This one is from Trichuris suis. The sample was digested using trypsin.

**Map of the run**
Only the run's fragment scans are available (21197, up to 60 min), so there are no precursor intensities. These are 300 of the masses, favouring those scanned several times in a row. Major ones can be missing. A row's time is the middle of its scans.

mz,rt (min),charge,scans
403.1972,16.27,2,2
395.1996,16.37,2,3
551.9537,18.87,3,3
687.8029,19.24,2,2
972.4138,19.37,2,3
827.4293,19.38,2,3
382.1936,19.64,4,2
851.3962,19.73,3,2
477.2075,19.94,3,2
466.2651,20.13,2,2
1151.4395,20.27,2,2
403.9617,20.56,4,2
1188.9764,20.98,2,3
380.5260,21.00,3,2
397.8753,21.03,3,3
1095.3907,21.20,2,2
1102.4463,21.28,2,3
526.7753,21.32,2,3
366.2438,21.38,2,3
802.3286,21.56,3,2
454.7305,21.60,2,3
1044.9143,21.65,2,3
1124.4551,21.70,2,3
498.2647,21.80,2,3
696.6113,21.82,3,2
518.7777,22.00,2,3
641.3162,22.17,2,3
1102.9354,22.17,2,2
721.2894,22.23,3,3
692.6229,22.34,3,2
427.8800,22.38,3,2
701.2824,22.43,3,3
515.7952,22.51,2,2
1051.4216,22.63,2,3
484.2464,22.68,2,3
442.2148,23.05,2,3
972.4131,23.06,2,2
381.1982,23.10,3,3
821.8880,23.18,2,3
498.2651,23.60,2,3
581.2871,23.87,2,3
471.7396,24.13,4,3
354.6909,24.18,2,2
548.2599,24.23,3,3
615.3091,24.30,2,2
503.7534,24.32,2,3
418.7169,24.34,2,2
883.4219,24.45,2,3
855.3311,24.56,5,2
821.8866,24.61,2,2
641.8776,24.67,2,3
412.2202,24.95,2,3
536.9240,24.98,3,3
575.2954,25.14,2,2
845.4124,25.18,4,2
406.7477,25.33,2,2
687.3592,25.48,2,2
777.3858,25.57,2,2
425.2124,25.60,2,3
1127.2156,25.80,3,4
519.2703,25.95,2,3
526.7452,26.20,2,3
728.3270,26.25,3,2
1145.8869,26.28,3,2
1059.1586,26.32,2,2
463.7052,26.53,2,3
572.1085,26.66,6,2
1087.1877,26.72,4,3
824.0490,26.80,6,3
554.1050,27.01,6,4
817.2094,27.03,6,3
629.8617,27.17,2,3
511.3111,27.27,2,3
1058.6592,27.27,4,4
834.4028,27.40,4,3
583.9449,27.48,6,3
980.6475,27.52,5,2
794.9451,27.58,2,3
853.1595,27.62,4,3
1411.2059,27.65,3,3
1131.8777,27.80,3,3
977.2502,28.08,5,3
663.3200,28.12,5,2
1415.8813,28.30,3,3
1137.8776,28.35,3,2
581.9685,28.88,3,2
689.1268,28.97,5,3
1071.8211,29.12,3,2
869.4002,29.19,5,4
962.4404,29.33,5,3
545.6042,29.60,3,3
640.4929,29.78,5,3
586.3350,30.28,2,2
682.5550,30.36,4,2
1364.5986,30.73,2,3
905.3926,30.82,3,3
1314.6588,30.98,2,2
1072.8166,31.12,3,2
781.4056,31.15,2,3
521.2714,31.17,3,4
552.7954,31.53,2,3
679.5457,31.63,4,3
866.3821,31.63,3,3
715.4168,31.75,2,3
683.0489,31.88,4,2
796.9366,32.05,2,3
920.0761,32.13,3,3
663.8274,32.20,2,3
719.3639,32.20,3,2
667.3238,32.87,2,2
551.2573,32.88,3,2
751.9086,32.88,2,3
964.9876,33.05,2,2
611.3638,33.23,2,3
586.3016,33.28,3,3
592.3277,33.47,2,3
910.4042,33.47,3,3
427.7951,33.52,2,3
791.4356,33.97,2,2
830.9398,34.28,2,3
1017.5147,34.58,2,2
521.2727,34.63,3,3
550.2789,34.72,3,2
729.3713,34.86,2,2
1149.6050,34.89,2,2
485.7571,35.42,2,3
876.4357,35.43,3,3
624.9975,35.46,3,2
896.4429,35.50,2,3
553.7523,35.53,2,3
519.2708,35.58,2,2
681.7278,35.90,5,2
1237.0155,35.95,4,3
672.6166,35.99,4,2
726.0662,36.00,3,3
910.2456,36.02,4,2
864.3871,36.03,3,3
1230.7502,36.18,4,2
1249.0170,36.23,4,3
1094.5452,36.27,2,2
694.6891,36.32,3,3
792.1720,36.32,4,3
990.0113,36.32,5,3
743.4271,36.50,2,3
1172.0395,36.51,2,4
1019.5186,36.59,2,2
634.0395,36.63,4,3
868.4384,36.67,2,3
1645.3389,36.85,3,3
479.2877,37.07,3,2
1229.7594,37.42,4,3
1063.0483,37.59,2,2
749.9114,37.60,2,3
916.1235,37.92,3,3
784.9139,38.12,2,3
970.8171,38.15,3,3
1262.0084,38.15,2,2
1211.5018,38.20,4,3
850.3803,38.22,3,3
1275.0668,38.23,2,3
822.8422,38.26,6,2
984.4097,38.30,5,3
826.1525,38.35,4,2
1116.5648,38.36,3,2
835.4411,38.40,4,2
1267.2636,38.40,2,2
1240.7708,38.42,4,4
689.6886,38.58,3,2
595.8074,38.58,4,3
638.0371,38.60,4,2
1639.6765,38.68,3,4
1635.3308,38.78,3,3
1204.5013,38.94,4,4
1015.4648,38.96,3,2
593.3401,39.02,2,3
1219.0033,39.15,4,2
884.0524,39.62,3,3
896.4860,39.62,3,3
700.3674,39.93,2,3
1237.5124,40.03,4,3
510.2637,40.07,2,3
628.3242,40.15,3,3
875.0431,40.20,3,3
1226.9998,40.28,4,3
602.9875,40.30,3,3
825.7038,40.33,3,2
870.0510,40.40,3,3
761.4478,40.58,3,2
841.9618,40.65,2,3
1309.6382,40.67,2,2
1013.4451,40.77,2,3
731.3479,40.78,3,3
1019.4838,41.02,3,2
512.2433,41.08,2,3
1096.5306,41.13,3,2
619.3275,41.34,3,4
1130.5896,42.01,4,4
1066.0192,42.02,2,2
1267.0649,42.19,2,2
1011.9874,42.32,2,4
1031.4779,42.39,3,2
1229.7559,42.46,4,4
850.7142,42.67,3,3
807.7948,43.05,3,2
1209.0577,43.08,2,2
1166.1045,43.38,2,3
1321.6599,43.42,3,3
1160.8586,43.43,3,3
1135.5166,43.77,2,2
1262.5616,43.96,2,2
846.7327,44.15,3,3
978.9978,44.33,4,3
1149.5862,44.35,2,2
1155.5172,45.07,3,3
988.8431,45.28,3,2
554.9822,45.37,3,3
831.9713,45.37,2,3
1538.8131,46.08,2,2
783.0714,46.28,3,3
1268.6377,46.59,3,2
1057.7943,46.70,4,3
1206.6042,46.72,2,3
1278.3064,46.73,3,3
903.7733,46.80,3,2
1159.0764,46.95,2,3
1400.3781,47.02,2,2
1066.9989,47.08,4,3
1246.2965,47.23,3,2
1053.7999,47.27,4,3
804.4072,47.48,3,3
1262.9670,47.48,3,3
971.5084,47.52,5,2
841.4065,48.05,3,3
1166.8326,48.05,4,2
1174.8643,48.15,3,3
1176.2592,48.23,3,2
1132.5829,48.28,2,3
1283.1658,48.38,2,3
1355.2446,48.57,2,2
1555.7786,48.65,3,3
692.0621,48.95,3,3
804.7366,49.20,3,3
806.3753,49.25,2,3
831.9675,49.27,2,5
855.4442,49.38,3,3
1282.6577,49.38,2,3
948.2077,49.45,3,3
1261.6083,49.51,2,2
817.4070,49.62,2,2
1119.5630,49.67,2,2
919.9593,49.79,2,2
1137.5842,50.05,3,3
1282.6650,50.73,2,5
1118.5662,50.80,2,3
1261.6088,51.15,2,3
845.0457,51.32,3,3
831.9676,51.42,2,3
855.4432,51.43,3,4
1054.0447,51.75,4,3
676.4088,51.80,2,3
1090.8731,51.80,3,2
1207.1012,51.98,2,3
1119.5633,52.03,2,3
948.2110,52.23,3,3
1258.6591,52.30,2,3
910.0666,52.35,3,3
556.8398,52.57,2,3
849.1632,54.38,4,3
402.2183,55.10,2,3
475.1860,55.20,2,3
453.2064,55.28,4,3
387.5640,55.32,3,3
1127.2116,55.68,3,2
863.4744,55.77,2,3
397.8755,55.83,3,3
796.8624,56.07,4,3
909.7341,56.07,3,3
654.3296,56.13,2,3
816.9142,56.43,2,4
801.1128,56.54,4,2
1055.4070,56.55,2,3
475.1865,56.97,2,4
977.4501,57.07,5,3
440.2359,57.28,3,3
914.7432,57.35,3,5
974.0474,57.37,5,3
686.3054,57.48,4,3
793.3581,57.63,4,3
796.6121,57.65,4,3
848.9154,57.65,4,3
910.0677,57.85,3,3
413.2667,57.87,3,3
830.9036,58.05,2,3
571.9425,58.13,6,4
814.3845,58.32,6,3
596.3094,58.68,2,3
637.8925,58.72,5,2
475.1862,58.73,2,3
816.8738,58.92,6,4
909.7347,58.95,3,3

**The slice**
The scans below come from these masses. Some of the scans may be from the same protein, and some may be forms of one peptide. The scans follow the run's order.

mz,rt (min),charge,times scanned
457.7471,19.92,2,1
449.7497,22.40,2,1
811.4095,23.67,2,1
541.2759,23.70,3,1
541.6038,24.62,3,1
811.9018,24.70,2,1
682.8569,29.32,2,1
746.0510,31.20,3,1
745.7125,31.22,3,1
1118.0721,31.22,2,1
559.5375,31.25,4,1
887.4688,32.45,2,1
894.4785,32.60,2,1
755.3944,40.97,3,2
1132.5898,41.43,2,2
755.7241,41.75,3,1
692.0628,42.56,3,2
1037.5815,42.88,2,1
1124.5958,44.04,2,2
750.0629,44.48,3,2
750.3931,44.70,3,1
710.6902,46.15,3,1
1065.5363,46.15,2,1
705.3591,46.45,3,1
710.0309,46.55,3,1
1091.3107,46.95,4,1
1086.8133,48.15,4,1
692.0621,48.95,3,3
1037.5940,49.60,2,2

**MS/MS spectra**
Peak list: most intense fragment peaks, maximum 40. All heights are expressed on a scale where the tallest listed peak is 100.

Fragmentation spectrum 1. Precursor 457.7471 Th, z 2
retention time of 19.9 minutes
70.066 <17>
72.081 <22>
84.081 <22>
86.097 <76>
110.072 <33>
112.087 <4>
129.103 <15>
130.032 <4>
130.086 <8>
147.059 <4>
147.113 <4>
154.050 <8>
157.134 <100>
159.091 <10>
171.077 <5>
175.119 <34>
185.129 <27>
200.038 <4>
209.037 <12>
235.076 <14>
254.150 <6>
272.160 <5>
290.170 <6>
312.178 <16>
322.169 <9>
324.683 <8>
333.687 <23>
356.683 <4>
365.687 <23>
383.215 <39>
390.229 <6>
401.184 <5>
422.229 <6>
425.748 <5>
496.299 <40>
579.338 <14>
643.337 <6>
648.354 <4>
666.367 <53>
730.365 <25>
Explained peaks:
175.119 y1
312.178 y2
383.215 y3
496.299 y4
643.337 y5
322.169 y5^2+
730.365 y6
365.687 y6^2+
422.229 y7^2+
185.129 b2
272.160 b3
579.338 y5-CH4SO
290.170 y5-CH4SO^2+
666.367 y6-CH4SO
333.687 y6-CH4SO^2+
356.683 y6-H2O^2+
390.229 y7-CH4SO^2+
254.150 b3-H2O
401.184 b4-H2O
157.134 a2
425.748 parent-CH4SO^2+
235.076 SM(ox) internal
86.097 imm(L/I)
110.072 imm(H)
112.087 imm(R-NH3)
Candidates:
  ALSM(ox)IAHR - 0.99
From: Malate dehydrogenase (M513_08209, A0A085N797)

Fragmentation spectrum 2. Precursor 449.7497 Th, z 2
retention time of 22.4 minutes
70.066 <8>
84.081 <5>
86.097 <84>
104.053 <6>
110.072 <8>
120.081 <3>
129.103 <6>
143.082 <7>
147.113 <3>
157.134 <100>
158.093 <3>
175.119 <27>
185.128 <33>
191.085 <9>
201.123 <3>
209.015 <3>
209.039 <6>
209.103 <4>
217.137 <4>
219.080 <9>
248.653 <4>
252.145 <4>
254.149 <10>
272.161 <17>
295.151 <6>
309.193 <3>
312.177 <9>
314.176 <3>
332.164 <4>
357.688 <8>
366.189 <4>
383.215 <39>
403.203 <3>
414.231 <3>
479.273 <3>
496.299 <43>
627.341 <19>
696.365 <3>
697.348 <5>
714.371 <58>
Against scan 1, the neutral mass is about 15.99 Da lighter. Recurring here: scan 1's b2, b3, y1, y2, y3 and y4. Moved by the same mass, divided by the ion's charge: that scan's y5 to 627.341, y5^2+ to 314.176, y6 to 714.371, y6^2+ to 357.688, y7^2+ to 414.231.
Explained peaks:
175.119 y1
312.177 y2
383.215 y3
496.299 y4
248.653 y4^2+
627.341 y5
314.176 y5^2+
714.371 y6
357.688 y6^2+
414.231 y7^2+
185.128 b2
272.161 b3
403.203 b4
158.093 y1-NH3
295.151 y2-NH3
366.189 y3-NH3
479.273 y4-NH3
696.365 y6-H2O
697.348 y6-NH3
254.149 b3-H2O
157.134 a2
191.085 SM-CO internal
201.123 LS internal
209.103 AH internal
219.080 SM internal
332.164 LSM internal
86.097 imm(L/I)
104.053 imm(M)
110.072 imm(H)
Candidates:
  ALSMIAHR - 0.99
From: Malate dehydrogenase (M513_08209, A0A085N797)

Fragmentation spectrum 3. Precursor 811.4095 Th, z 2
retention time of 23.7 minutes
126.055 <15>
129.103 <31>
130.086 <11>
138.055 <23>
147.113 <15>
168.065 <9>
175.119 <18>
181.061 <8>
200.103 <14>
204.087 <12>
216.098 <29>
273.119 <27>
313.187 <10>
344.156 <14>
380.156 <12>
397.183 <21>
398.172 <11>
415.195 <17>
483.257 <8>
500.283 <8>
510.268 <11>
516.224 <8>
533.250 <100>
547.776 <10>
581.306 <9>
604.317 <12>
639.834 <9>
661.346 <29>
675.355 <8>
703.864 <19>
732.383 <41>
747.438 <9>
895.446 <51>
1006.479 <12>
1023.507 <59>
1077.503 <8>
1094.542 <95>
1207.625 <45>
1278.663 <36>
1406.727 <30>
Explained peaks:
175.119 y1
533.250 y4
661.346 y5
732.383 y6
895.446 y7
1023.507 y8
1094.542 y9
547.776 y9^2+
1207.625 y10
604.317 y10^2+
1278.663 y11
639.834 y11^2+
675.355 y12^2+
1406.727 y13
703.864 y13^2+
216.098 b2
273.119 b3
344.156 b4
415.195 b5
516.224 y4-NH3
1006.479 y8-NH3
397.183 b5-H2O
398.172 b5-NH3
510.268 b6-H2O
581.306 b7-H2O
200.103 AQ internal
313.187 LAQ internal
Candidates:
  SQGAALAQYAKPTC(cam)R - 0.99
From: Malate dehydrogenase (M513_08209, A0A085N797)

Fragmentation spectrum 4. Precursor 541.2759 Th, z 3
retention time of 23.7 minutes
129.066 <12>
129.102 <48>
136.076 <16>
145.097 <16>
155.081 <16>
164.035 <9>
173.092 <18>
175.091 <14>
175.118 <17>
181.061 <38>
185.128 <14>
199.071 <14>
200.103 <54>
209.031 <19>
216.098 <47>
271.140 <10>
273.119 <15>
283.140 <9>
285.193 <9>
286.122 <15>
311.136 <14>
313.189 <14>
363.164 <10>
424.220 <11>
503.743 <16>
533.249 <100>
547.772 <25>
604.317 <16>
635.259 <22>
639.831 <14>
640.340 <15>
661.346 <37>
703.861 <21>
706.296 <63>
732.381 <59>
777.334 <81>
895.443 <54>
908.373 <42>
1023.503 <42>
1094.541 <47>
Same neutral mass as scan 3, in a different charge state and at about the same time. Shared peaks include that scan's y6, y7, y8, y9, y9^2+, y10^2+, y11^2+ and y13^2+.
Explained peaks:
175.118 y1
533.249 y4
661.346 y5
732.381 y6
895.443 y7
1023.503 y8
1094.541 y9
547.772 y9^2+
604.317 y10^2+
639.831 y11^2+
703.861 y13^2+
216.098 b2
273.119 b3
503.743 y8-NH3^2+
199.071 b2-NH3
129.066 GA internal
185.128 AL internal
200.103 AQ internal
313.189 LAQ internal
363.164 AQY internal
136.076 imm(Y)
Candidates:
  SQGAALAQYAKPTC(cam)R - 0.99
From: Malate dehydrogenase (M513_08209, A0A085N797)

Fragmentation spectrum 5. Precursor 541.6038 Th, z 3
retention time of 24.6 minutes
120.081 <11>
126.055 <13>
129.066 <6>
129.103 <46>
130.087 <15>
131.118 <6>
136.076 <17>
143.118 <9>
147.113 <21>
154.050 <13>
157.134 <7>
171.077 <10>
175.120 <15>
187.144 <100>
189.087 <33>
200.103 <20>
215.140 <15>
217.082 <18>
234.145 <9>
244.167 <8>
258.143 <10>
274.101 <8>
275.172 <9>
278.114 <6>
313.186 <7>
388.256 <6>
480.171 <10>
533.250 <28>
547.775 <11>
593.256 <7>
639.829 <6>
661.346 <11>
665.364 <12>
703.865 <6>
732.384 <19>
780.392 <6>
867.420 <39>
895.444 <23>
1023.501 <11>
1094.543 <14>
Against scan 4, this peptide measures about 0.98 Da heavier. Recurring here: scan 4's y5, y6, y7, y8, y9, y9^2+, y11^2+ and y13^2+. Moved by the same mass: that scan's b2 to 217.082, b3 to 274.101.
Explained peaks:
175.120 y1
533.250 y4
661.346 y5
732.384 y6
895.444 y7
1023.501 y8
1094.543 y9
547.775 y9^2+
639.829 y11^2+
703.865 y13^2+
217.082 b2
274.101 b3
189.087 a2
200.103 GAA internal
313.186 LAQ internal
136.076 imm(Y)
Candidates:
  SQ(deam)GAALAQYAKPTC(cam)R - 0.98
From: Malate dehydrogenase (M513_08209, A0A085N797)

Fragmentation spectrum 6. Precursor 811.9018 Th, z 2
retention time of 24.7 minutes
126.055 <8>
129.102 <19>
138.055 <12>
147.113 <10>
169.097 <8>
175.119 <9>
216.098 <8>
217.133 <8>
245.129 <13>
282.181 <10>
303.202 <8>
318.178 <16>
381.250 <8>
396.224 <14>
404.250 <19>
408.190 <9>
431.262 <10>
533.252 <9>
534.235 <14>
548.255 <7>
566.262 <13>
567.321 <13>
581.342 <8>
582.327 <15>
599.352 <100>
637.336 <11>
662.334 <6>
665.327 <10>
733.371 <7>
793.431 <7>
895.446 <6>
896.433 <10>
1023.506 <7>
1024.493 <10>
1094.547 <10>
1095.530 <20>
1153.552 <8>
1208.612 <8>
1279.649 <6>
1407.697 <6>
Explained peaks: no assignments
Candidates: unknown

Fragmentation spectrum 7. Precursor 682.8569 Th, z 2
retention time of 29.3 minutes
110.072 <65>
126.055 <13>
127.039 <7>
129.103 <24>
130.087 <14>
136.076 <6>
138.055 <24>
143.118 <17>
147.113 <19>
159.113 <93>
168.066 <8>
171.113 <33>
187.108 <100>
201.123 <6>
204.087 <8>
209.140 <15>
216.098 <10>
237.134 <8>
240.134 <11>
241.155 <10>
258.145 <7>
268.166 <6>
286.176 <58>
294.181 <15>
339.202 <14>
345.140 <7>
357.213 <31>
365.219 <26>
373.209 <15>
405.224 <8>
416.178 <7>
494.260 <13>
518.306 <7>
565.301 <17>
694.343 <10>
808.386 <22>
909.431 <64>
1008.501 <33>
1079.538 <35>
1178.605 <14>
Explained peaks:
147.113 y1
294.181 y2
365.219 y3
494.260 y4
565.301 y5
694.343 y6
808.386 y7
909.431 y8
1008.501 y9
1079.538 y10
1178.605 y11
187.108 b2
286.176 b3
357.213 b4
129.103 y1-H2O
130.087 y1-NH3
268.166 b3-H2O
339.202 b4-H2O
159.113 a2
143.118 VA-CO internal
171.113 VA internal
201.123 VT internal
216.098 TN internal
345.140 TNE internal
416.178 TNEA internal
Candidates:
  SVVAVTNEAEAFK - 0.99
From: Malate dehydrogenase (M513_08209, A0A085N797)

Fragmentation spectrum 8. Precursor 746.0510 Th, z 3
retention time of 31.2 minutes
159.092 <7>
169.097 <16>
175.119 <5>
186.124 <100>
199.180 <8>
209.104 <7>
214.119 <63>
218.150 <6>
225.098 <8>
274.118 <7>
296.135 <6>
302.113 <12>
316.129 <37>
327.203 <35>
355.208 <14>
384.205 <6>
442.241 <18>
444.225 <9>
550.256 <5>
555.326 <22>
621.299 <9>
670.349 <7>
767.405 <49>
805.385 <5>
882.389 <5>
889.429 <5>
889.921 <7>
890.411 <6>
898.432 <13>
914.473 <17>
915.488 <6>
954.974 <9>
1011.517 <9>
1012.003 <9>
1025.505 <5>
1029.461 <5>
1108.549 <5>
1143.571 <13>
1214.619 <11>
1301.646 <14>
Explained peaks:
218.150 y2
355.208 y3
442.241 y4
555.326 y5
670.349 y6
767.405 y7
384.205 y7^2+
914.473 y8
1143.571 y10
1214.619 y11
1301.646 y12
805.385 y15^2+
898.432 y16^2+
954.974 y17^2+
1011.517 y18^2+
214.119 b2
327.203 b3
1025.505 y9-NH3
889.429 y16-H2O^2+
889.921 y16-NH3^2+
186.124 a2
209.104 HA internal
225.098 HS internal
296.135 HSA internal
621.299 PDISHA internal
159.092 imm(W)
Candidates:
  NVIIWGNHSATQFPDISHAK isolated at M+1 - 0.99
From: Malate dehydrogenase (M513_08209, A0A085N797)

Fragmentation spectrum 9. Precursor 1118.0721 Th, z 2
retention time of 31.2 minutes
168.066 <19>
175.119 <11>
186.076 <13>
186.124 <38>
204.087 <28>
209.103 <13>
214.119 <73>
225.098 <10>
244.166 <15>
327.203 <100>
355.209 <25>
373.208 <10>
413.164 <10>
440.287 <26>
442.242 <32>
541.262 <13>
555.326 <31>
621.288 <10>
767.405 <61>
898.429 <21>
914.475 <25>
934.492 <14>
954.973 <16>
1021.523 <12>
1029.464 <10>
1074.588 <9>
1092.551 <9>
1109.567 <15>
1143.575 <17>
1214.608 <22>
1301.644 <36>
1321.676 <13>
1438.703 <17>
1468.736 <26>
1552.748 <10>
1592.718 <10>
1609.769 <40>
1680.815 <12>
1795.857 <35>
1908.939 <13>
Explained peaks:
355.209 y3
442.242 y4
555.326 y5
767.405 y7
914.475 y8
1143.575 y10
1214.608 y11
1301.644 y12
1438.703 y13
1552.748 y14
1609.769 y15
1795.857 y16
898.429 y16^2+
1908.939 y17
954.973 y17^2+
214.119 b2
327.203 b3
440.287 b4
934.492 b8
1021.523 b9
1092.551 b10
1321.676 b12
1468.736 b13
1680.815 b15
186.124 a2
1109.567 parent-NH3^2+
209.103 HA internal
225.098 HS internal
Candidates:
  NVIIWGNHSATQFPDISHAK - 0.99
From: Malate dehydrogenase (M513_08209, A0A085N797)

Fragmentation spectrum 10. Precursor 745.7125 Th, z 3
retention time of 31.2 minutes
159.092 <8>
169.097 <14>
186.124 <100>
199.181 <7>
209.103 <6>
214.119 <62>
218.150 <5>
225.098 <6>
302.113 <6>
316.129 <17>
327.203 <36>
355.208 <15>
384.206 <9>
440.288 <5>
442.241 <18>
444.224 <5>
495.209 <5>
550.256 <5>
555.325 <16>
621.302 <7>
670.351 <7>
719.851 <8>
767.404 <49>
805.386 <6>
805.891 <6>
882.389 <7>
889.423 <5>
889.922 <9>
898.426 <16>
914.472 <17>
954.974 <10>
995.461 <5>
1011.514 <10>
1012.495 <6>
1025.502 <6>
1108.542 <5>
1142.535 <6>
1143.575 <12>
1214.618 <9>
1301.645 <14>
The same neutral mass as scan 9, at another charge and at about the same time. Shared peaks include scan 9's y5, y7, y8, y10, y11, y12, y16^2+ and y17^2+.
Explained peaks:
218.150 y2
355.208 y3
442.241 y4
555.325 y5
670.351 y6
767.404 y7
384.206 y7^2+
914.472 y8
1143.575 y10
1214.618 y11
1301.645 y12
719.851 y13^2+
805.386 y15^2+
898.426 y16^2+
954.974 y17^2+
1011.514 y18^2+
214.119 b2
327.203 b3
440.288 b4
1025.502 y9-NH3
889.423 y16-H2O^2+
889.922 y16-NH3^2+
186.124 a2
209.103 HA internal
225.098 HS internal
495.209 WGNH internal
621.302 PDISHA internal
159.092 imm(W)
805.891 y15^2+ M+1
Candidates:
  NVIIWGNHSATQFPDISHAK - 0.99
From: Malate dehydrogenase (M513_08209, A0A085N797)

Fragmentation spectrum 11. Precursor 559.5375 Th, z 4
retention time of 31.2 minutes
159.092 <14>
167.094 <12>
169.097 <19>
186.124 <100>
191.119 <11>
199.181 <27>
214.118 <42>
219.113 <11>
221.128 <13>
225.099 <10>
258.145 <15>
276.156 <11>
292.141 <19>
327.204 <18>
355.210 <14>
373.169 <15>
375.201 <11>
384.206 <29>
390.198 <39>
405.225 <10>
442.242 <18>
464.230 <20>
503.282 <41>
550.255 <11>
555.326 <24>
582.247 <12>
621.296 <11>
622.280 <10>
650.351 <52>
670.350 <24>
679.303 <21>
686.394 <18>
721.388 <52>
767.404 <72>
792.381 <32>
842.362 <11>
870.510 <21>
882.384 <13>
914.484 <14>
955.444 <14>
The same neutral mass as scan 10, in a different charge state and at about the same time. The peaks in common include that scan's b3, y3, y4, y5, y6, y7, y7^2+ and y8.
Explained peaks:
355.210 y3
442.242 y4
555.326 y5
670.350 y6
767.404 y7
384.206 y7^2+
914.484 y8
214.118 b2
327.204 b3
375.201 y7-H2O^2+
186.124 a2
225.099 HS internal
621.296 PDISHA internal
159.092 imm(W)
Candidates:
  NVIIWGNHSATQFPDISHAK - 0.90
From: Malate dehydrogenase (M513_08209, A0A085N797)

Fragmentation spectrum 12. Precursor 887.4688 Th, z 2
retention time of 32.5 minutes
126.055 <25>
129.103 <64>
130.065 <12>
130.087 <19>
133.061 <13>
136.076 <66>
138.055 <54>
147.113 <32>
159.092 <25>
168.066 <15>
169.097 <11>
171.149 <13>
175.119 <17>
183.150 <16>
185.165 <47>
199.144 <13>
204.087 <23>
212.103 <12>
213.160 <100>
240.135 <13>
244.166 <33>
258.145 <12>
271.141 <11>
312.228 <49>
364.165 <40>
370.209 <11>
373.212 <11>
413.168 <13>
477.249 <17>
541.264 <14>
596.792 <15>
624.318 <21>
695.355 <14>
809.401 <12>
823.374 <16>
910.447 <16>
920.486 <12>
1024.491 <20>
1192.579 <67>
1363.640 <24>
Explained peaks:
147.113 y1
364.165 y3
477.249 y4
624.318 y5
695.355 y6
809.401 y7
910.447 y8
1024.491 y9
1192.579 y11
596.792 y11^2+
1363.640 y13
213.160 b2
312.228 b3
129.103 y1-H2O
130.087 y1-NH3
185.165 a2
169.097 PA internal
171.149 VV-CO internal
199.144 VV internal
212.103 NP internal
271.141 VGN internal
370.209 VVGN internal
Candidates:
  VIVVGNPANTNAFIC(cam)GK - 0.99
From: Malate dehydrogenase (M513_08209, A0A085N797)

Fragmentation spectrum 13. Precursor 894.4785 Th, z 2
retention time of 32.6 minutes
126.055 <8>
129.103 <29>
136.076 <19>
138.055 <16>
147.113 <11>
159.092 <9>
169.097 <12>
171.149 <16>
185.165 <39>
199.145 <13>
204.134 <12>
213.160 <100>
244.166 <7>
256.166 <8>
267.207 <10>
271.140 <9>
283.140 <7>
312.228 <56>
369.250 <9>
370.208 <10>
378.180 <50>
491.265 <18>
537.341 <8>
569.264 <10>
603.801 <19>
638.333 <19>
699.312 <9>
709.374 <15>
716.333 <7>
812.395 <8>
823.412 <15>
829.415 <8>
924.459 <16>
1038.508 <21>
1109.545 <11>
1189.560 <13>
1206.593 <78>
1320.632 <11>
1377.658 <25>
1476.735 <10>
Against scan 12, this peptide measures about 14.02 Da heavier. The peaks in common include that scan's b2, b3 and y1. Shifted by that mass: that scan's y3 to 378.180, y4 to 491.265, y5 to 638.333, y6 to 709.374, y7 to 823.412.
Explained peaks:
147.113 y1
204.134 y2
378.180 y3
491.265 y4
638.333 y5
709.374 y6
823.412 y7
924.459 y8
1038.508 y9
1109.545 y10
1206.593 y11
603.801 y11^2+
1320.632 y12
1377.658 y13
1476.735 y14
213.160 b2
312.228 b3
129.103 y1-H2O
1189.560 y11-NH3
185.165 a2
169.097 PA internal
171.149 VV-CO internal
199.145 VV internal
256.166 VVG internal
271.140 VGN internal
283.140 NPA internal
369.250 IVVG internal
370.208 VVGN internal
569.264 PANTNA internal
Candidates:
  VIVVGNPANTNAFIC(pam)GK - 0.90
From: Malate dehydrogenase (M513_08209, A0A085N797)

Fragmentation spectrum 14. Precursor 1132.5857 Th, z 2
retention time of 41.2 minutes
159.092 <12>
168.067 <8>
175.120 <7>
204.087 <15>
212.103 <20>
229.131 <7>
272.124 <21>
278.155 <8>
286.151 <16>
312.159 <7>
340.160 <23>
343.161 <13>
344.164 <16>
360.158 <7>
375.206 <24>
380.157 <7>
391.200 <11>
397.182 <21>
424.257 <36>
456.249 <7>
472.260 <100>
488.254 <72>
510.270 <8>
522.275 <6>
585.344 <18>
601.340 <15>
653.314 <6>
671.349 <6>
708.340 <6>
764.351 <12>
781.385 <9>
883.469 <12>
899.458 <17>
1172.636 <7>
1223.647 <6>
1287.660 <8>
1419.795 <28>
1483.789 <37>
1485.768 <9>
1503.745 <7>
Explained peaks:
278.155 y2
375.206 y3
472.260 y4
585.344 y5
1172.636 y10
1287.660 y11
1483.789 y13
272.124 b3
781.385 b8
1419.795 y13-CH4SO
764.351 b8-NH3
340.160 PNQ internal
397.182 GPNQ internal
Candidates:
  GDVLGPNQPVDM(ox)VLLDIPPMK - 0.85
  other - 0.15
From: Malate dehydrogenase (M513_08209, A0A085N797)

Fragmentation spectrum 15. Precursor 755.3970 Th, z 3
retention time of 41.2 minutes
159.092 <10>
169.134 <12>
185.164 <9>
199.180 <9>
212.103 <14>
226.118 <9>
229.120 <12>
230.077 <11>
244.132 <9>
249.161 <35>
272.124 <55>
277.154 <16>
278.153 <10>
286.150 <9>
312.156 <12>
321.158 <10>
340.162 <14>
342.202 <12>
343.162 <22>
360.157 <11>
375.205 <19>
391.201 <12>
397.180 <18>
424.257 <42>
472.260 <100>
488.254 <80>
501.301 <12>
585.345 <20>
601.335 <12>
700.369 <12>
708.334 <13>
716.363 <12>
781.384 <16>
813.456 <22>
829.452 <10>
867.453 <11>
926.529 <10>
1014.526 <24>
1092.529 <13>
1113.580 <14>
Same neutral mass as scan 14, in a different charge state and at about the same time. Shared peaks include that scan's b3, b8, y2, y3, y4 and y5.
Explained peaks:
278.153 y2
375.205 y3
472.260 y4
585.345 y5
700.369 y6
813.456 y7
926.529 y8
272.124 b3
781.384 b8
1092.529 b11
244.132 a3
312.156 PVD internal
340.162 PNQ internal
342.202 LLD internal
397.180 GPNQ internal
Candidates:
  GDVLGPNQPVDM(ox)VLLDIPPMK - 0.99
From: Malate dehydrogenase (M513_08209, A0A085N797)

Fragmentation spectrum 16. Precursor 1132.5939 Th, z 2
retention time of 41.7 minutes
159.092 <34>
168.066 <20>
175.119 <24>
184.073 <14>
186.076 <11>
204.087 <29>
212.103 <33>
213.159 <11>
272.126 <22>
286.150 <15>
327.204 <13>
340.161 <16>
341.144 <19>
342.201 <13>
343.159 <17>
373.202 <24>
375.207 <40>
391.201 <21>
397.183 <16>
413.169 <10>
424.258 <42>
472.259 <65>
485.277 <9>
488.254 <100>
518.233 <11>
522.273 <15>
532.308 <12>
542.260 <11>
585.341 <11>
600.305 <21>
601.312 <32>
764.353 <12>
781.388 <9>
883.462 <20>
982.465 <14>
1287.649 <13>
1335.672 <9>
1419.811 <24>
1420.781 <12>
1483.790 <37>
Same neutral mass as scan 15, at another charge and at about the same time. The peaks in common include that scan's b3, b8, y3, y4 and y5.
Explained peaks:
375.207 y3
472.259 y4
585.341 y5
1287.649 y11
1483.790 y13
272.126 b3
781.388 b8
764.353 b8-NH3
340.161 PNQ internal
342.201 LLD internal
397.183 GPNQ internal
Candidates:
  GDVLGPNQPVDM(ox)VLLDIPPMK - 0.90
From: Malate dehydrogenase (M513_08209, A0A085N797)

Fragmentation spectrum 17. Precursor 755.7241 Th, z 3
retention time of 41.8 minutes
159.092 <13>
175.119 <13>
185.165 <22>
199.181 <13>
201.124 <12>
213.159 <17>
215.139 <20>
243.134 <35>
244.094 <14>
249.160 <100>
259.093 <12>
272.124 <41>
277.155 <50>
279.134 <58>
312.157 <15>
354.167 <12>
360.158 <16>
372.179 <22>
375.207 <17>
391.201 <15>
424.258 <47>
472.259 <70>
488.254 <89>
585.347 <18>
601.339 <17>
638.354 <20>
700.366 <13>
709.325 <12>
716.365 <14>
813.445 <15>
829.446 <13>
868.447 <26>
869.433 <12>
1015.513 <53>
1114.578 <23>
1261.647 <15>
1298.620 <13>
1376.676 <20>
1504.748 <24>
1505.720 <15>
Explained peaks:
391.201 y3
488.254 y4
601.339 y5
716.365 y6
829.446 y7
272.124 b3
424.258 y4-CH4SO
Candidates:
  GDVLGPN(deam)QPVDMVLLDIPPM(ox)K - 0.40
  GDVLGPNQPVDMVLLDIPPM(ox)K isolated at M+1 - 0.25
  GDVLGPNQPVDM(ox)VLLDIPPMK isolated at M+1 - 0.10
  GDVLGPNQ(deam)PVDMVLLDIPPM(ox)K - 0.05
  other - 0.20
From: Malate dehydrogenase (M513_08209, A0A085N797)

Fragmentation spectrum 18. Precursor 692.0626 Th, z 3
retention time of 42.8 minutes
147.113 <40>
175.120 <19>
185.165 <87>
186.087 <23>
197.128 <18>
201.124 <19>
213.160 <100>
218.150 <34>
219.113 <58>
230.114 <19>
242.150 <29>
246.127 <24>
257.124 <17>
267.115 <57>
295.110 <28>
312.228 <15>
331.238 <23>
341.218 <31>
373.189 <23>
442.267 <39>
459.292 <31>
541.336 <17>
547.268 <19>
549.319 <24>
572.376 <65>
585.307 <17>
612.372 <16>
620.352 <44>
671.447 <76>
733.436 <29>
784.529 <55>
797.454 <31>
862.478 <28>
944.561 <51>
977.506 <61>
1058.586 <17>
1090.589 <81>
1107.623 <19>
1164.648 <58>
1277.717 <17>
Explained peaks:
147.113 y1
218.150 y2
459.292 y4
572.376 y5
671.447 y6
784.529 y7
944.561 y8
1107.623 y9
1164.648 y10
213.160 b2
312.228 b3
541.336 b6
612.372 b7
797.454 b9
201.124 y2-NH3
442.267 y4-NH3
1090.589 y9-NH3
185.165 a2
186.087 GQ internal
230.114 TGA internal
242.150 QI internal
257.124 AGQ internal
341.218 VLQ internal
373.189 C(cam)IV internal
Candidates:
  VLVTGAAGQIGYC(cam)IVLQIAK - 0.99
From: Malate dehydrogenase (M513_08209, A0A085N797)
Apparently also in the isolation window: YMLDELAAFVGR, charge 2, m/z 692.85; its peaks: y1 175.120, b2 295.110, y6 620.352, y7 733.436, y8 862.478, y9 977.506

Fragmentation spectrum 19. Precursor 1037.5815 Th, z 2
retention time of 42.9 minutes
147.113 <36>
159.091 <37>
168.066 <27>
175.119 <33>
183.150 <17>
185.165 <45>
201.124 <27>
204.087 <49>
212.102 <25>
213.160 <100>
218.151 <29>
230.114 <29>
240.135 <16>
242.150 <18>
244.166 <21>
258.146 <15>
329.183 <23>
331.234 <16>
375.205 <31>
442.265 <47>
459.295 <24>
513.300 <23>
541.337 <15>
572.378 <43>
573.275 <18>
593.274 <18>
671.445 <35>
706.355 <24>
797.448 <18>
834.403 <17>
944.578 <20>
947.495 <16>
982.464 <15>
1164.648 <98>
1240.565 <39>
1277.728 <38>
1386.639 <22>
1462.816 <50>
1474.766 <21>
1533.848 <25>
Same neutral mass as scan 18, in a different charge state and at about the same time. The peaks in common include that scan's b6, b9, y1, y2, y4, y5, y6 and y10.
Explained peaks:
147.113 y1
218.151 y2
331.234 y3
459.295 y4
572.378 y5
671.445 y6
1164.648 y10
1277.728 y11
1462.816 y13
1533.848 y14
213.160 b2
541.337 b6
797.448 b9
201.124 y2-NH3
442.265 y4-NH3
185.165 a2
212.102 TGA-H2O internal
230.114 TGA internal
240.135 VTG-H2O internal
242.150 QI internal
258.146 VTG internal
329.183 VTGA internal
Candidates:
  VLVTGAAGQIGYC(cam)IVLQIAK - 0.90
From: Malate dehydrogenase (M513_08209, A0A085N797)

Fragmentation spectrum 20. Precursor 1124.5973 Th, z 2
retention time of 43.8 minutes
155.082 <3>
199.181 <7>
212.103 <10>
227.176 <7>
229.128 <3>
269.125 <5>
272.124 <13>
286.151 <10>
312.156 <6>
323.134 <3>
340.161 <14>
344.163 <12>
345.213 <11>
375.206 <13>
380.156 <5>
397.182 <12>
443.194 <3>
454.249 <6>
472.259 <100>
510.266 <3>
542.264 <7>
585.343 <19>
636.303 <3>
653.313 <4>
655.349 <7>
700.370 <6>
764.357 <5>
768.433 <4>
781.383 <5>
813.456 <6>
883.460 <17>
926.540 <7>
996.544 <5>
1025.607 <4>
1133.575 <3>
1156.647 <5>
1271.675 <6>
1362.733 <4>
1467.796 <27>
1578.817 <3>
Relative to scan 14, this peptide measures about 15.98 Da lighter. Shared peaks include scan 14's b3, b8, y3, y4 and y5. Shifted by that mass: that scan's y10 to 1156.647, y11 to 1271.675, y13 to 1467.796.
Explained peaks:
375.206 y3
472.259 y4
585.343 y5
700.370 y6
813.456 y7
926.540 y8
1025.607 y9
1156.647 y10
1271.675 y11
1467.796 y13
272.124 b3
781.383 b8
454.249 y4-H2O
1578.817 y14-NH3
636.303 b7-NH3
764.357 b8-NH3
155.082 GP internal
199.181 LL-CO internal
212.103 PN internal
227.176 LL internal
269.125 GPN internal
312.156 PVD internal
340.161 PNQ internal
397.182 GPNQ internal
443.194 PVDM internal
542.264 PVDMV internal
655.349 PVDMVL internal
Candidates:
  GDVLGPNQPVDMVLLDIPPMK - 0.90
From: Malate dehydrogenase (M513_08209, A0A085N797)

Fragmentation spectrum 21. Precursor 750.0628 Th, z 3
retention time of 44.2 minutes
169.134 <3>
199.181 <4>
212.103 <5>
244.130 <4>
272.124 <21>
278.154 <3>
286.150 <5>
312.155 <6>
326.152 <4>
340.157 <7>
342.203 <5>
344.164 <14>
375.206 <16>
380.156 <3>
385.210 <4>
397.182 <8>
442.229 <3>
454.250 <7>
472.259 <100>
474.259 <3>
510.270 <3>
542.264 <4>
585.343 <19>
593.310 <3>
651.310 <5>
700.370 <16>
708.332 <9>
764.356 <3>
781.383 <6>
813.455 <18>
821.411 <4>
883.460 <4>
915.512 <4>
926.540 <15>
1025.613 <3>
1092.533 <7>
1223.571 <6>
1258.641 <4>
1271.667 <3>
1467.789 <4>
Same neutral mass as scan 20, at another charge and at about the same time. Shared peaks include scan 20's y4, y5, y6, y7, y8, y9, y11 and y13.
Explained peaks:
278.154 y2
375.206 y3
472.259 y4
585.343 y5
700.370 y6
813.455 y7
926.540 y8
1025.613 y9
1271.667 y11
1467.789 y13
272.124 b3
385.210 b4
442.229 b5
781.383 b8
1092.533 b11
1223.571 b12
454.250 y4-H2O
764.356 b8-NH3
244.130 a3
212.103 PN internal
312.155 PVD internal
326.152 PPM internal
342.203 LLD internal
397.182 GPNQ internal
542.264 PVDMV internal
651.310 PNQPVD internal
Candidates:
  GDVLGPNQPVDMVLLDIPPMK - 0.99
From: Malate dehydrogenase (M513_08209, A0A085N797)

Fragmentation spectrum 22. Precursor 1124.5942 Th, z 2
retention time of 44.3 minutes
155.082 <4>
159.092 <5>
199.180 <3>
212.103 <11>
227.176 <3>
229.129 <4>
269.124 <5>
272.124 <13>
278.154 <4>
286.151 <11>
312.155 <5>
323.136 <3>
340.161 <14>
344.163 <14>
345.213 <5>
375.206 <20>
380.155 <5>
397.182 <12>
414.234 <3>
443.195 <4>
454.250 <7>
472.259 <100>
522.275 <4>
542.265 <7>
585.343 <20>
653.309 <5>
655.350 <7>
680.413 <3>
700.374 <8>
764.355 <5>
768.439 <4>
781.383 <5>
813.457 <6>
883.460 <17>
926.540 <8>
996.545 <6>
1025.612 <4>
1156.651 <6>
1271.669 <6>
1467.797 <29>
Same precursor as scan 20. The peaks in common include that scan's y5, y6, y7, y8, y9, y10, y11 and y13.
Explained peaks:
278.154 y2
375.206 y3
472.259 y4
585.343 y5
700.374 y6
813.457 y7
926.540 y8
1025.612 y9
1156.651 y10
1271.669 y11
1467.797 y13
272.124 b3
781.383 b8
454.250 y4-H2O
764.355 b8-NH3
155.082 GP internal
199.180 LL-CO internal
212.103 PN internal
227.176 LL internal
269.124 GPN internal
312.155 PVD internal
340.161 PNQ internal
397.182 GPNQ internal
443.195 PVDM internal
542.265 PVDMV internal
655.350 PVDMVL internal
Candidates:
  GDVLGPNQPVDMVLLDIPPMK - 0.99
From: Malate dehydrogenase (M513_08209, A0A085N797)

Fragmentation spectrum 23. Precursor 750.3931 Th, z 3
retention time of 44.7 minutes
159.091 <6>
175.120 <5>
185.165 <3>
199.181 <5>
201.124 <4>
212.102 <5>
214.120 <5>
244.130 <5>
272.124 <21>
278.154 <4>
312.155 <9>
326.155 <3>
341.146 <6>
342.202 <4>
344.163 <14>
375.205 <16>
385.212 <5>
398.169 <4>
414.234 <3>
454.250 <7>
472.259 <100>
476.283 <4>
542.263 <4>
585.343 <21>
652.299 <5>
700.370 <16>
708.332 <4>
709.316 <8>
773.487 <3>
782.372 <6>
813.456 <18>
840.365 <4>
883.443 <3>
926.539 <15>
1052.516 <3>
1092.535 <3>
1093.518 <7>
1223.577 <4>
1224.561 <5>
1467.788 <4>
Explained peaks:
278.154 y2
375.205 y3
472.259 y4
585.343 y5
700.370 y6
813.456 y7
926.539 y8
1467.788 y13
272.124 b3
385.212 b4
782.372 b8
1093.518 b11
1224.561 b12
454.250 y4-H2O
244.130 a3
212.102 PN internal
312.155 PVD internal
326.155 PPM internal
341.146 PNQ(deam) internal
342.202 LLD internal
398.169 GPNQ(deam) internal
542.263 PVDMV internal
652.299 PNQ(deam)PVD internal
Candidates:
  GDVLGPNQ(deam)PVDMVLLDIPPMK - 0.50
  GDVLGPN(deam)QPVDMVLLDIPPMK - 0.40
  GDVLGPNQPVDMVLLDIPPMK isolated at M+1 - 0.10
From: Malate dehydrogenase (M513_08209, A0A085N797)

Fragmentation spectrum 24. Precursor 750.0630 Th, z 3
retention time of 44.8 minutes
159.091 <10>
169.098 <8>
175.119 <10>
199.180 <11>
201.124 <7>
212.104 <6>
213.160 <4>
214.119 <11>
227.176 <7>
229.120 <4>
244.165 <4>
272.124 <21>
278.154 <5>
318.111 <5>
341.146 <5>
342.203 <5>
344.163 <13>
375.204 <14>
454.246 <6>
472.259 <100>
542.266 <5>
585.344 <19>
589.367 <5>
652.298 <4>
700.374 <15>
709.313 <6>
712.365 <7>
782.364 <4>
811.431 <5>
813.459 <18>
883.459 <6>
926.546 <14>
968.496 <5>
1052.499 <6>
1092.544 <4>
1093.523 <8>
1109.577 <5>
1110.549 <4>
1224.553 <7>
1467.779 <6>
The same precursor as scan 21. Recurring here: scan 21's y2, y3, y4, y5, y6, y7, y8 and y13.
Explained peaks:
278.154 y2
375.204 y3
472.259 y4
585.344 y5
700.374 y6
813.459 y7
926.546 y8
1467.779 y13
272.124 b3
1092.544 b11
454.246 y4-H2O
199.180 LL-CO internal
201.124 LD-CO internal
212.104 PN internal
213.160 VL internal
227.176 LL internal
229.120 LD internal
342.203 LLD internal
542.266 PVDMV internal
Candidates:
  GDVLGPNQPVDMVLLDIPPMK - 0.99
From: Malate dehydrogenase (M513_08209, A0A085N797)

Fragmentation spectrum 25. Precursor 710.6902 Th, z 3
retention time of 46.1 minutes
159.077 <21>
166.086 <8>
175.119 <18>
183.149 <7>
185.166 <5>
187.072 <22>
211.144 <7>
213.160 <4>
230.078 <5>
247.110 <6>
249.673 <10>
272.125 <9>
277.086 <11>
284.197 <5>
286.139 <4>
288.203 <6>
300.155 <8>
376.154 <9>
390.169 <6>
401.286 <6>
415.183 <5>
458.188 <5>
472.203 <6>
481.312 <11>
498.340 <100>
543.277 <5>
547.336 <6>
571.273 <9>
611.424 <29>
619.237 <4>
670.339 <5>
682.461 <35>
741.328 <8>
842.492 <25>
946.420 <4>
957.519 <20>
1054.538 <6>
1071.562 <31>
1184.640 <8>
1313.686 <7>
Explained peaks:
175.119 y1
288.203 y2
401.286 y3
498.340 y4
249.673 y4^2+
611.424 y5
682.461 y6
842.492 y7
957.519 y8
1071.562 y9
1184.640 y10
1313.686 y11
187.072 b2
300.155 b3
415.183 b4
472.203 b5
571.273 b6
670.339 b7
946.420 b9
481.312 y4-NH3
1054.538 y9-NH3
159.077 a2
543.277 a6
183.149 LP-CO internal
211.144 LP internal
230.078 ND internal
247.110 VM(ox) internal
272.125 DGV internal
277.086 M(ox)E internal
286.139 LDG internal
376.154 VM(ox)E internal
390.169 M(ox)EL internal
Candidates:
  DALDGVVM(ox)ELNDC(cam)ALPLLR - 0.99
From: Malate dehydrogenase (M513_08209, A0A085N797)

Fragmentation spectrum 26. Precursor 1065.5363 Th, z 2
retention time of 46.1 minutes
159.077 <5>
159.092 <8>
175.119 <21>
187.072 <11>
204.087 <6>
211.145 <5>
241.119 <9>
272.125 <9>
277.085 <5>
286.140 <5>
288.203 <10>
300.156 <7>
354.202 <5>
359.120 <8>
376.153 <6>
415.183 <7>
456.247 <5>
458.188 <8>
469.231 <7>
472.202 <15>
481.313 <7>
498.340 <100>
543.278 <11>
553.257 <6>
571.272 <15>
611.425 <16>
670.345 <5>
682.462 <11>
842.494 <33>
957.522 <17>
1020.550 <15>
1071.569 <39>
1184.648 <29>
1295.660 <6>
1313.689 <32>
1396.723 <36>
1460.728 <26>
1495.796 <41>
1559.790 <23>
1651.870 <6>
Same neutral mass as scan 25, at another charge and at about the same time. The peaks in common include that scan's y4, y5, y6, y7, y8, y9, y10 and y11.
Explained peaks:
175.119 y1
288.203 y2
498.340 y4
611.425 y5
682.462 y6
842.494 y7
957.522 y8
1071.569 y9
1184.648 y10
1313.689 y11
1460.728 y12
1559.790 y13
187.072 b2
300.156 b3
415.183 b4
472.202 b5
571.272 b6
670.345 b7
481.313 y4-NH3
1396.723 y12-CH4SO
1495.796 y13-CH4SO
553.257 b6-H2O
159.077 a2
543.278 a6
211.145 LP internal
272.125 DGV internal
277.085 M(ox)E internal
286.140 LDG internal
376.153 VM(ox)E internal
Candidates:
  DALDGVVM(ox)ELNDC(cam)ALPLLR - 0.99
From: Malate dehydrogenase (M513_08209, A0A085N797)

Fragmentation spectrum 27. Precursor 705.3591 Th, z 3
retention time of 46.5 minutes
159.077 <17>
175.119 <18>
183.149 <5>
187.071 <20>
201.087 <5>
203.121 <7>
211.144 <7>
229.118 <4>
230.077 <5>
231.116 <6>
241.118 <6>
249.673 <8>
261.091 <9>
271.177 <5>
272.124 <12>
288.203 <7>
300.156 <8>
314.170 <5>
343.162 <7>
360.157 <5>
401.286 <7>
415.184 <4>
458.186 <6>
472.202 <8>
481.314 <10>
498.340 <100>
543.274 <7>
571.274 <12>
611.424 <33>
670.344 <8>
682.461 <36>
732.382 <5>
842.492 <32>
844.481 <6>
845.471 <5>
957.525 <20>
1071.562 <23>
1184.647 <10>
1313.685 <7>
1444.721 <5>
Relative to scan 25, this peptide measures about 15.99 Da lighter. Recurring here: that scan's y4^2+, y5, y6, y7, y8, y9, y10 and y11.
Explained peaks:
175.119 y1
288.203 y2
401.286 y3
498.340 y4
249.673 y4^2+
611.424 y5
682.461 y6
842.492 y7
957.525 y8
1071.562 y9
1184.647 y10
1313.685 y11
1444.721 y12
187.071 b2
300.156 b3
415.184 b4
472.202 b5
571.274 b6
670.344 b7
271.177 y2-NH3
481.314 y4-NH3
159.077 a2
543.274 a6
183.149 LP-CO internal
203.121 VM-CO internal
211.144 LP internal
229.118 LD internal
230.077 ND internal
231.116 VM internal
261.091 ME internal
272.124 DGV internal
343.162 LND internal
360.157 VME internal
Candidates:
  DALDGVVMELNDC(cam)ALPLLR - 0.99
From: Malate dehydrogenase (M513_08209, A0A085N797)

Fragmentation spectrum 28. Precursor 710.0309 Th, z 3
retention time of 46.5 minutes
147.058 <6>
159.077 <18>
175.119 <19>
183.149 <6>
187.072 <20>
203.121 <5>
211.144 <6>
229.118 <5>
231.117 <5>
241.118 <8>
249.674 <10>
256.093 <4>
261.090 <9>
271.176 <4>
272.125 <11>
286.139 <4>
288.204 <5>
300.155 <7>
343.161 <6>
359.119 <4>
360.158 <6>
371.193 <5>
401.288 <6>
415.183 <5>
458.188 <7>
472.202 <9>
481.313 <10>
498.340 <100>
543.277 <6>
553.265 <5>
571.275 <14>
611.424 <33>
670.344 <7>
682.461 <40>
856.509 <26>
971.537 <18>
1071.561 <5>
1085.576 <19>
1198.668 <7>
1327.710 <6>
Relative to scan 27, this peptide measures about 14.02 Da heavier. Recurring here: scan 27's b7, y1, y2, y3, y4, y4^2+, y5 and y6. Moved by the same mass: that scan's y7 to 856.509, y8 to 971.537, y9 to 1085.576, y10 to 1198.668, y11 to 1327.710.
Explained peaks:
175.119 y1
288.204 y2
401.288 y3
498.340 y4
249.674 y4^2+
611.424 y5
682.461 y6
856.509 y7
971.537 y8
1085.576 y9
1198.668 y10
1327.710 y11
187.072 b2
300.155 b3
415.183 b4
472.202 b5
571.275 b6
670.344 b7
271.176 y2-NH3
481.313 y4-NH3
553.265 b6-H2O
159.077 a2
543.277 a6
183.149 LP-CO internal
203.121 VM-CO internal
211.144 LP internal
229.118 LD internal
231.117 VM internal
261.090 ME internal
272.125 DGV internal
286.139 LDG internal
343.161 LND internal
360.158 VME internal
371.193 DGVV internal
Candidates:
  DALDGVVMELNDC(pam)ALPLLR - 0.90
From: Malate dehydrogenase (M513_08209, A0A085N797)

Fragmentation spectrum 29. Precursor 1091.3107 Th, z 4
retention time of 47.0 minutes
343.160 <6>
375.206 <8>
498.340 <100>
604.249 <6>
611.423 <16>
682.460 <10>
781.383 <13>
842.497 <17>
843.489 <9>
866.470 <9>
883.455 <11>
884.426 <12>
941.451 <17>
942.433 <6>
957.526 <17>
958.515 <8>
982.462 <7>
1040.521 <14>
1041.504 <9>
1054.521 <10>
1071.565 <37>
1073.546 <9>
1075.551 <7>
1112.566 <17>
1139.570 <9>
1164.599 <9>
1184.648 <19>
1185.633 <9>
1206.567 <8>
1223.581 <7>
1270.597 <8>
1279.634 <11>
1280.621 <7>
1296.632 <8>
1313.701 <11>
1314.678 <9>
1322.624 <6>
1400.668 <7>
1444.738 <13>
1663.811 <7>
Explained peaks:
498.340 y4
611.423 y5
682.460 y6
842.497 y7
957.526 y8
1071.565 y9
1184.648 y10
1313.701 y11
1444.738 y12
781.383 b8
1223.581 b12
1322.624 b13
1663.811 b16
1054.521 y9-NH3
1112.566 y20-H2O^2+
1206.567 b12-NH3
343.160 LND internal
Candidates:
  GDVLGPNQPVDMVLLDIPPM(ox)KDALDGVVMELNDC(cam)ALPLLR isolated at M+3 - 0.70
  GDVLGPNQPVDM(ox)VLLDIPPMKDALDGVVMELNDC(cam)ALPLLR isolated at M+3 - 0.05
  other - 0.25
From: Malate dehydrogenase (M513_08209, A0A085N797), if the peptide is right

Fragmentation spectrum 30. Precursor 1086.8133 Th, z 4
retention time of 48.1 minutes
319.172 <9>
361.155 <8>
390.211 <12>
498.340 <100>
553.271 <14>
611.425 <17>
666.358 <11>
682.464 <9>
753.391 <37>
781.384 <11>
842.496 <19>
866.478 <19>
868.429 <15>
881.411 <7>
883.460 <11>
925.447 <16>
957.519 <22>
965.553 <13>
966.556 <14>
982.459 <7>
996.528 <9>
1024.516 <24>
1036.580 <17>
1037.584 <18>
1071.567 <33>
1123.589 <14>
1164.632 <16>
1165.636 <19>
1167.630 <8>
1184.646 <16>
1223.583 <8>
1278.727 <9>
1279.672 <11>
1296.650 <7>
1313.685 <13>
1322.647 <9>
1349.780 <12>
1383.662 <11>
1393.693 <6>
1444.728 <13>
Explained peaks:
498.340 y4
611.425 y5
682.464 y6
842.496 y7
957.519 y8
1071.567 y9
1184.646 y10
1313.685 y11
1444.728 y12
781.384 b8
1223.583 b12
1322.647 b13
1167.630 y10-NH3
1296.650 y11-NH3
753.391 a8
Candidates:
  GDVLGPNQPVDMVLLDIPPMKDALDGVVMELNDC(cam)ALPLLR isolated at M+1 - 0.90
From: Malate dehydrogenase (M513_08209, A0A085N797)

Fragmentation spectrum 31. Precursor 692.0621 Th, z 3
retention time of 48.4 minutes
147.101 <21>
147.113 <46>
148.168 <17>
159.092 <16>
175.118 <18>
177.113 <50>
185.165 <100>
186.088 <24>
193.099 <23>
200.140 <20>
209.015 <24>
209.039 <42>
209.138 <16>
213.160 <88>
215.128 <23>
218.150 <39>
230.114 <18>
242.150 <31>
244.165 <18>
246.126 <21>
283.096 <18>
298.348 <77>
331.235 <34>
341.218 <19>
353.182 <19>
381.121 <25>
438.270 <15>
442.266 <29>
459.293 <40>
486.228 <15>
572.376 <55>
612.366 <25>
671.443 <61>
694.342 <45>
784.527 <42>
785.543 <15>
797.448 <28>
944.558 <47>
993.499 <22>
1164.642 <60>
Same precursor as scan 18, but 6 min later. Shared peaks include that scan's y1, y2, y4, y5, y6, y7, y8 and y10.
Explained peaks:
147.113 y1
218.150 y2
331.235 y3
459.293 y4
572.376 y5
671.443 y6
784.527 y7
944.558 y8
1164.642 y10
213.160 b2
612.366 b7
797.448 b9
200.140 y2-H2O
442.266 y4-NH3
185.165 a2
186.088 GQ internal
230.114 TGA internal
242.150 QI internal
341.218 VLQ internal
381.121 GYC(cam) internal
Candidates:
  VLVTGAAGQIGYC(cam)IVLQIAK - 0.99
From: Malate dehydrogenase (M513_08209, A0A085N797)

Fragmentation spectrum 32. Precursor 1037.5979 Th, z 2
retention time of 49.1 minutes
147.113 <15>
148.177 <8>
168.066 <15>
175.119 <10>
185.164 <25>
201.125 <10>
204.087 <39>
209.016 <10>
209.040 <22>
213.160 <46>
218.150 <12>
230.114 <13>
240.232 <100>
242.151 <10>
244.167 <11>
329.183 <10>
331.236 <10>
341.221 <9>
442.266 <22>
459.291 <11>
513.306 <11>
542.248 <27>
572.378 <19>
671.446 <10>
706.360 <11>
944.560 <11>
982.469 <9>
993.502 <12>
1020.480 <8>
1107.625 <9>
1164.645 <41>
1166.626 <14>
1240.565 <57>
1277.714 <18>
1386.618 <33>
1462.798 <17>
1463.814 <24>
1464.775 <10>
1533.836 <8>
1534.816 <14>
The same neutral mass as scan 18, at another charge, but 6 min later. Shared peaks include scan 18's y1, y2, y4, y5, y6, y8, y9 and y10.
Explained peaks:
147.113 y1
218.150 y2
331.236 y3
459.291 y4
572.378 y5
671.446 y6
944.560 y8
1107.625 y9
1164.645 y10
1462.798 y13
1533.836 y14
213.160 b2
201.125 y2-NH3
442.266 y4-NH3
185.164 a2
230.114 TGA internal
329.183 VTGA internal
341.221 VLQ internal
1463.814 y13 M+1
Candidates:
  VLVTGAAGQIGYC(cam)IVLQIAK - 0.90
From: Malate dehydrogenase (M513_08209, A0A085N797)

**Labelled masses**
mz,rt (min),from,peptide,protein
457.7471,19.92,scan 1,ALSM(ox)IAHR,Malate dehydrogenase (A0A085N797)
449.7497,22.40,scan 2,ALSMIAHR,Malate dehydrogenase (A0A085N797)
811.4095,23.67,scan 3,SQGAALAQYAKPTC(cam)R,Malate dehydrogenase (A0A085N797)
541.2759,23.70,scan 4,SQGAALAQYAKPTC(cam)R,Malate dehydrogenase (A0A085N797)
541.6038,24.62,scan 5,SQ(deam)GAALAQYAKPTC(cam)R,Malate dehydrogenase (A0A085N797)
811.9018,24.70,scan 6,unassigned,-
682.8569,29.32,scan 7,SVVAVTNEAEAFK,Malate dehydrogenase (A0A085N797)
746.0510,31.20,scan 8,NVIIWGNHSATQFPDISHAK isolated at M+1,Malate dehydrogenase (A0A085N797)
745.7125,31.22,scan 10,NVIIWGNHSATQFPDISHAK,Malate dehydrogenase (A0A085N797)
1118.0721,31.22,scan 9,NVIIWGNHSATQFPDISHAK,Malate dehydrogenase (A0A085N797)
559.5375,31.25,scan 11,NVIIWGNHSATQFPDISHAK,Malate dehydrogenase (A0A085N797)
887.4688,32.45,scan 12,VIVVGNPANTNAFIC(cam)GK,Malate dehydrogenase (A0A085N797)
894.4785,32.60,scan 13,VIVVGNPANTNAFIC(pam)GK,Malate dehydrogenase (A0A085N797)
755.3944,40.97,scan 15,GDVLGPNQPVDM(ox)VLLDIPPMK,Malate dehydrogenase (A0A085N797)
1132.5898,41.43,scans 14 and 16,GDVLGPNQPVDM(ox)VLLDIPPMK,Malate dehydrogenase (A0A085N797)
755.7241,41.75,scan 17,GDVLGPN(deam)QPVDMVLLDIPPM(ox)K (modification uncertain),Malate dehydrogenase (A0A085N797)
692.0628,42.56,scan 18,VLVTGAAGQIGYC(cam)IVLQIAK,Malate dehydrogenase (A0A085N797)
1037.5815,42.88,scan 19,VLVTGAAGQIGYC(cam)IVLQIAK,Malate dehydrogenase (A0A085N797)
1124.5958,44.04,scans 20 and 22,GDVLGPNQPVDMVLLDIPPMK,Malate dehydrogenase (A0A085N797)
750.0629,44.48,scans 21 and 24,GDVLGPNQPVDMVLLDIPPMK,Malate dehydrogenase (A0A085N797)
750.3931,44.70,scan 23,GDVLGPNQ(deam)PVDMVLLDIPPMK (modification uncertain),Malate dehydrogenase (A0A085N797)
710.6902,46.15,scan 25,DALDGVVM(ox)ELNDC(cam)ALPLLR,Malate dehydrogenase (A0A085N797)
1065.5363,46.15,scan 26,DALDGVVM(ox)ELNDC(cam)ALPLLR,Malate dehydrogenase (A0A085N797)
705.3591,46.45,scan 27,DALDGVVMELNDC(cam)ALPLLR,Malate dehydrogenase (A0A085N797)
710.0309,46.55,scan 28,DALDGVVMELNDC(pam)ALPLLR,Malate dehydrogenase (A0A085N797)
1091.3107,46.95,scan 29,GDVLGPNQPVDMVLLDIPPM(ox)KDALDGVVMELNDC(cam)ALPLLR isolated at M+3 (uncertain),"Malate dehydrogenase (A0A085N797), if the peptide is right"
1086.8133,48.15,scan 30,GDVLGPNQPVDMVLLDIPPMKDALDGVVMELNDC(cam)ALPLLR isolated at M+1,Malate dehydrogenase (A0A085N797)
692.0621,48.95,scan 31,VLVTGAAGQIGYC(cam)IVLQIAK,Malate dehydrogenase (A0A085N797)
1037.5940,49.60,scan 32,VLVTGAAGQIGYC(cam)IVLQIAK,Malate dehydrogenase (A0A085N797)

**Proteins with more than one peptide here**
- Scans 1, 2, 3, 4, 5, 7, 8, 9, 10, 11, 12, 13, 14, 15, 16, 17, 18, 19, 20, 21, 22, 23, 24, 25, 26, 27, 28, 30, 31 and 32: 9 peptides of Malate dehydrogenase (M513_08209, A0A085N797). These scans cover residues 7-79, 111-142, 164-171 and 181-200 of its 334 residues. Scan 29 may belong here too.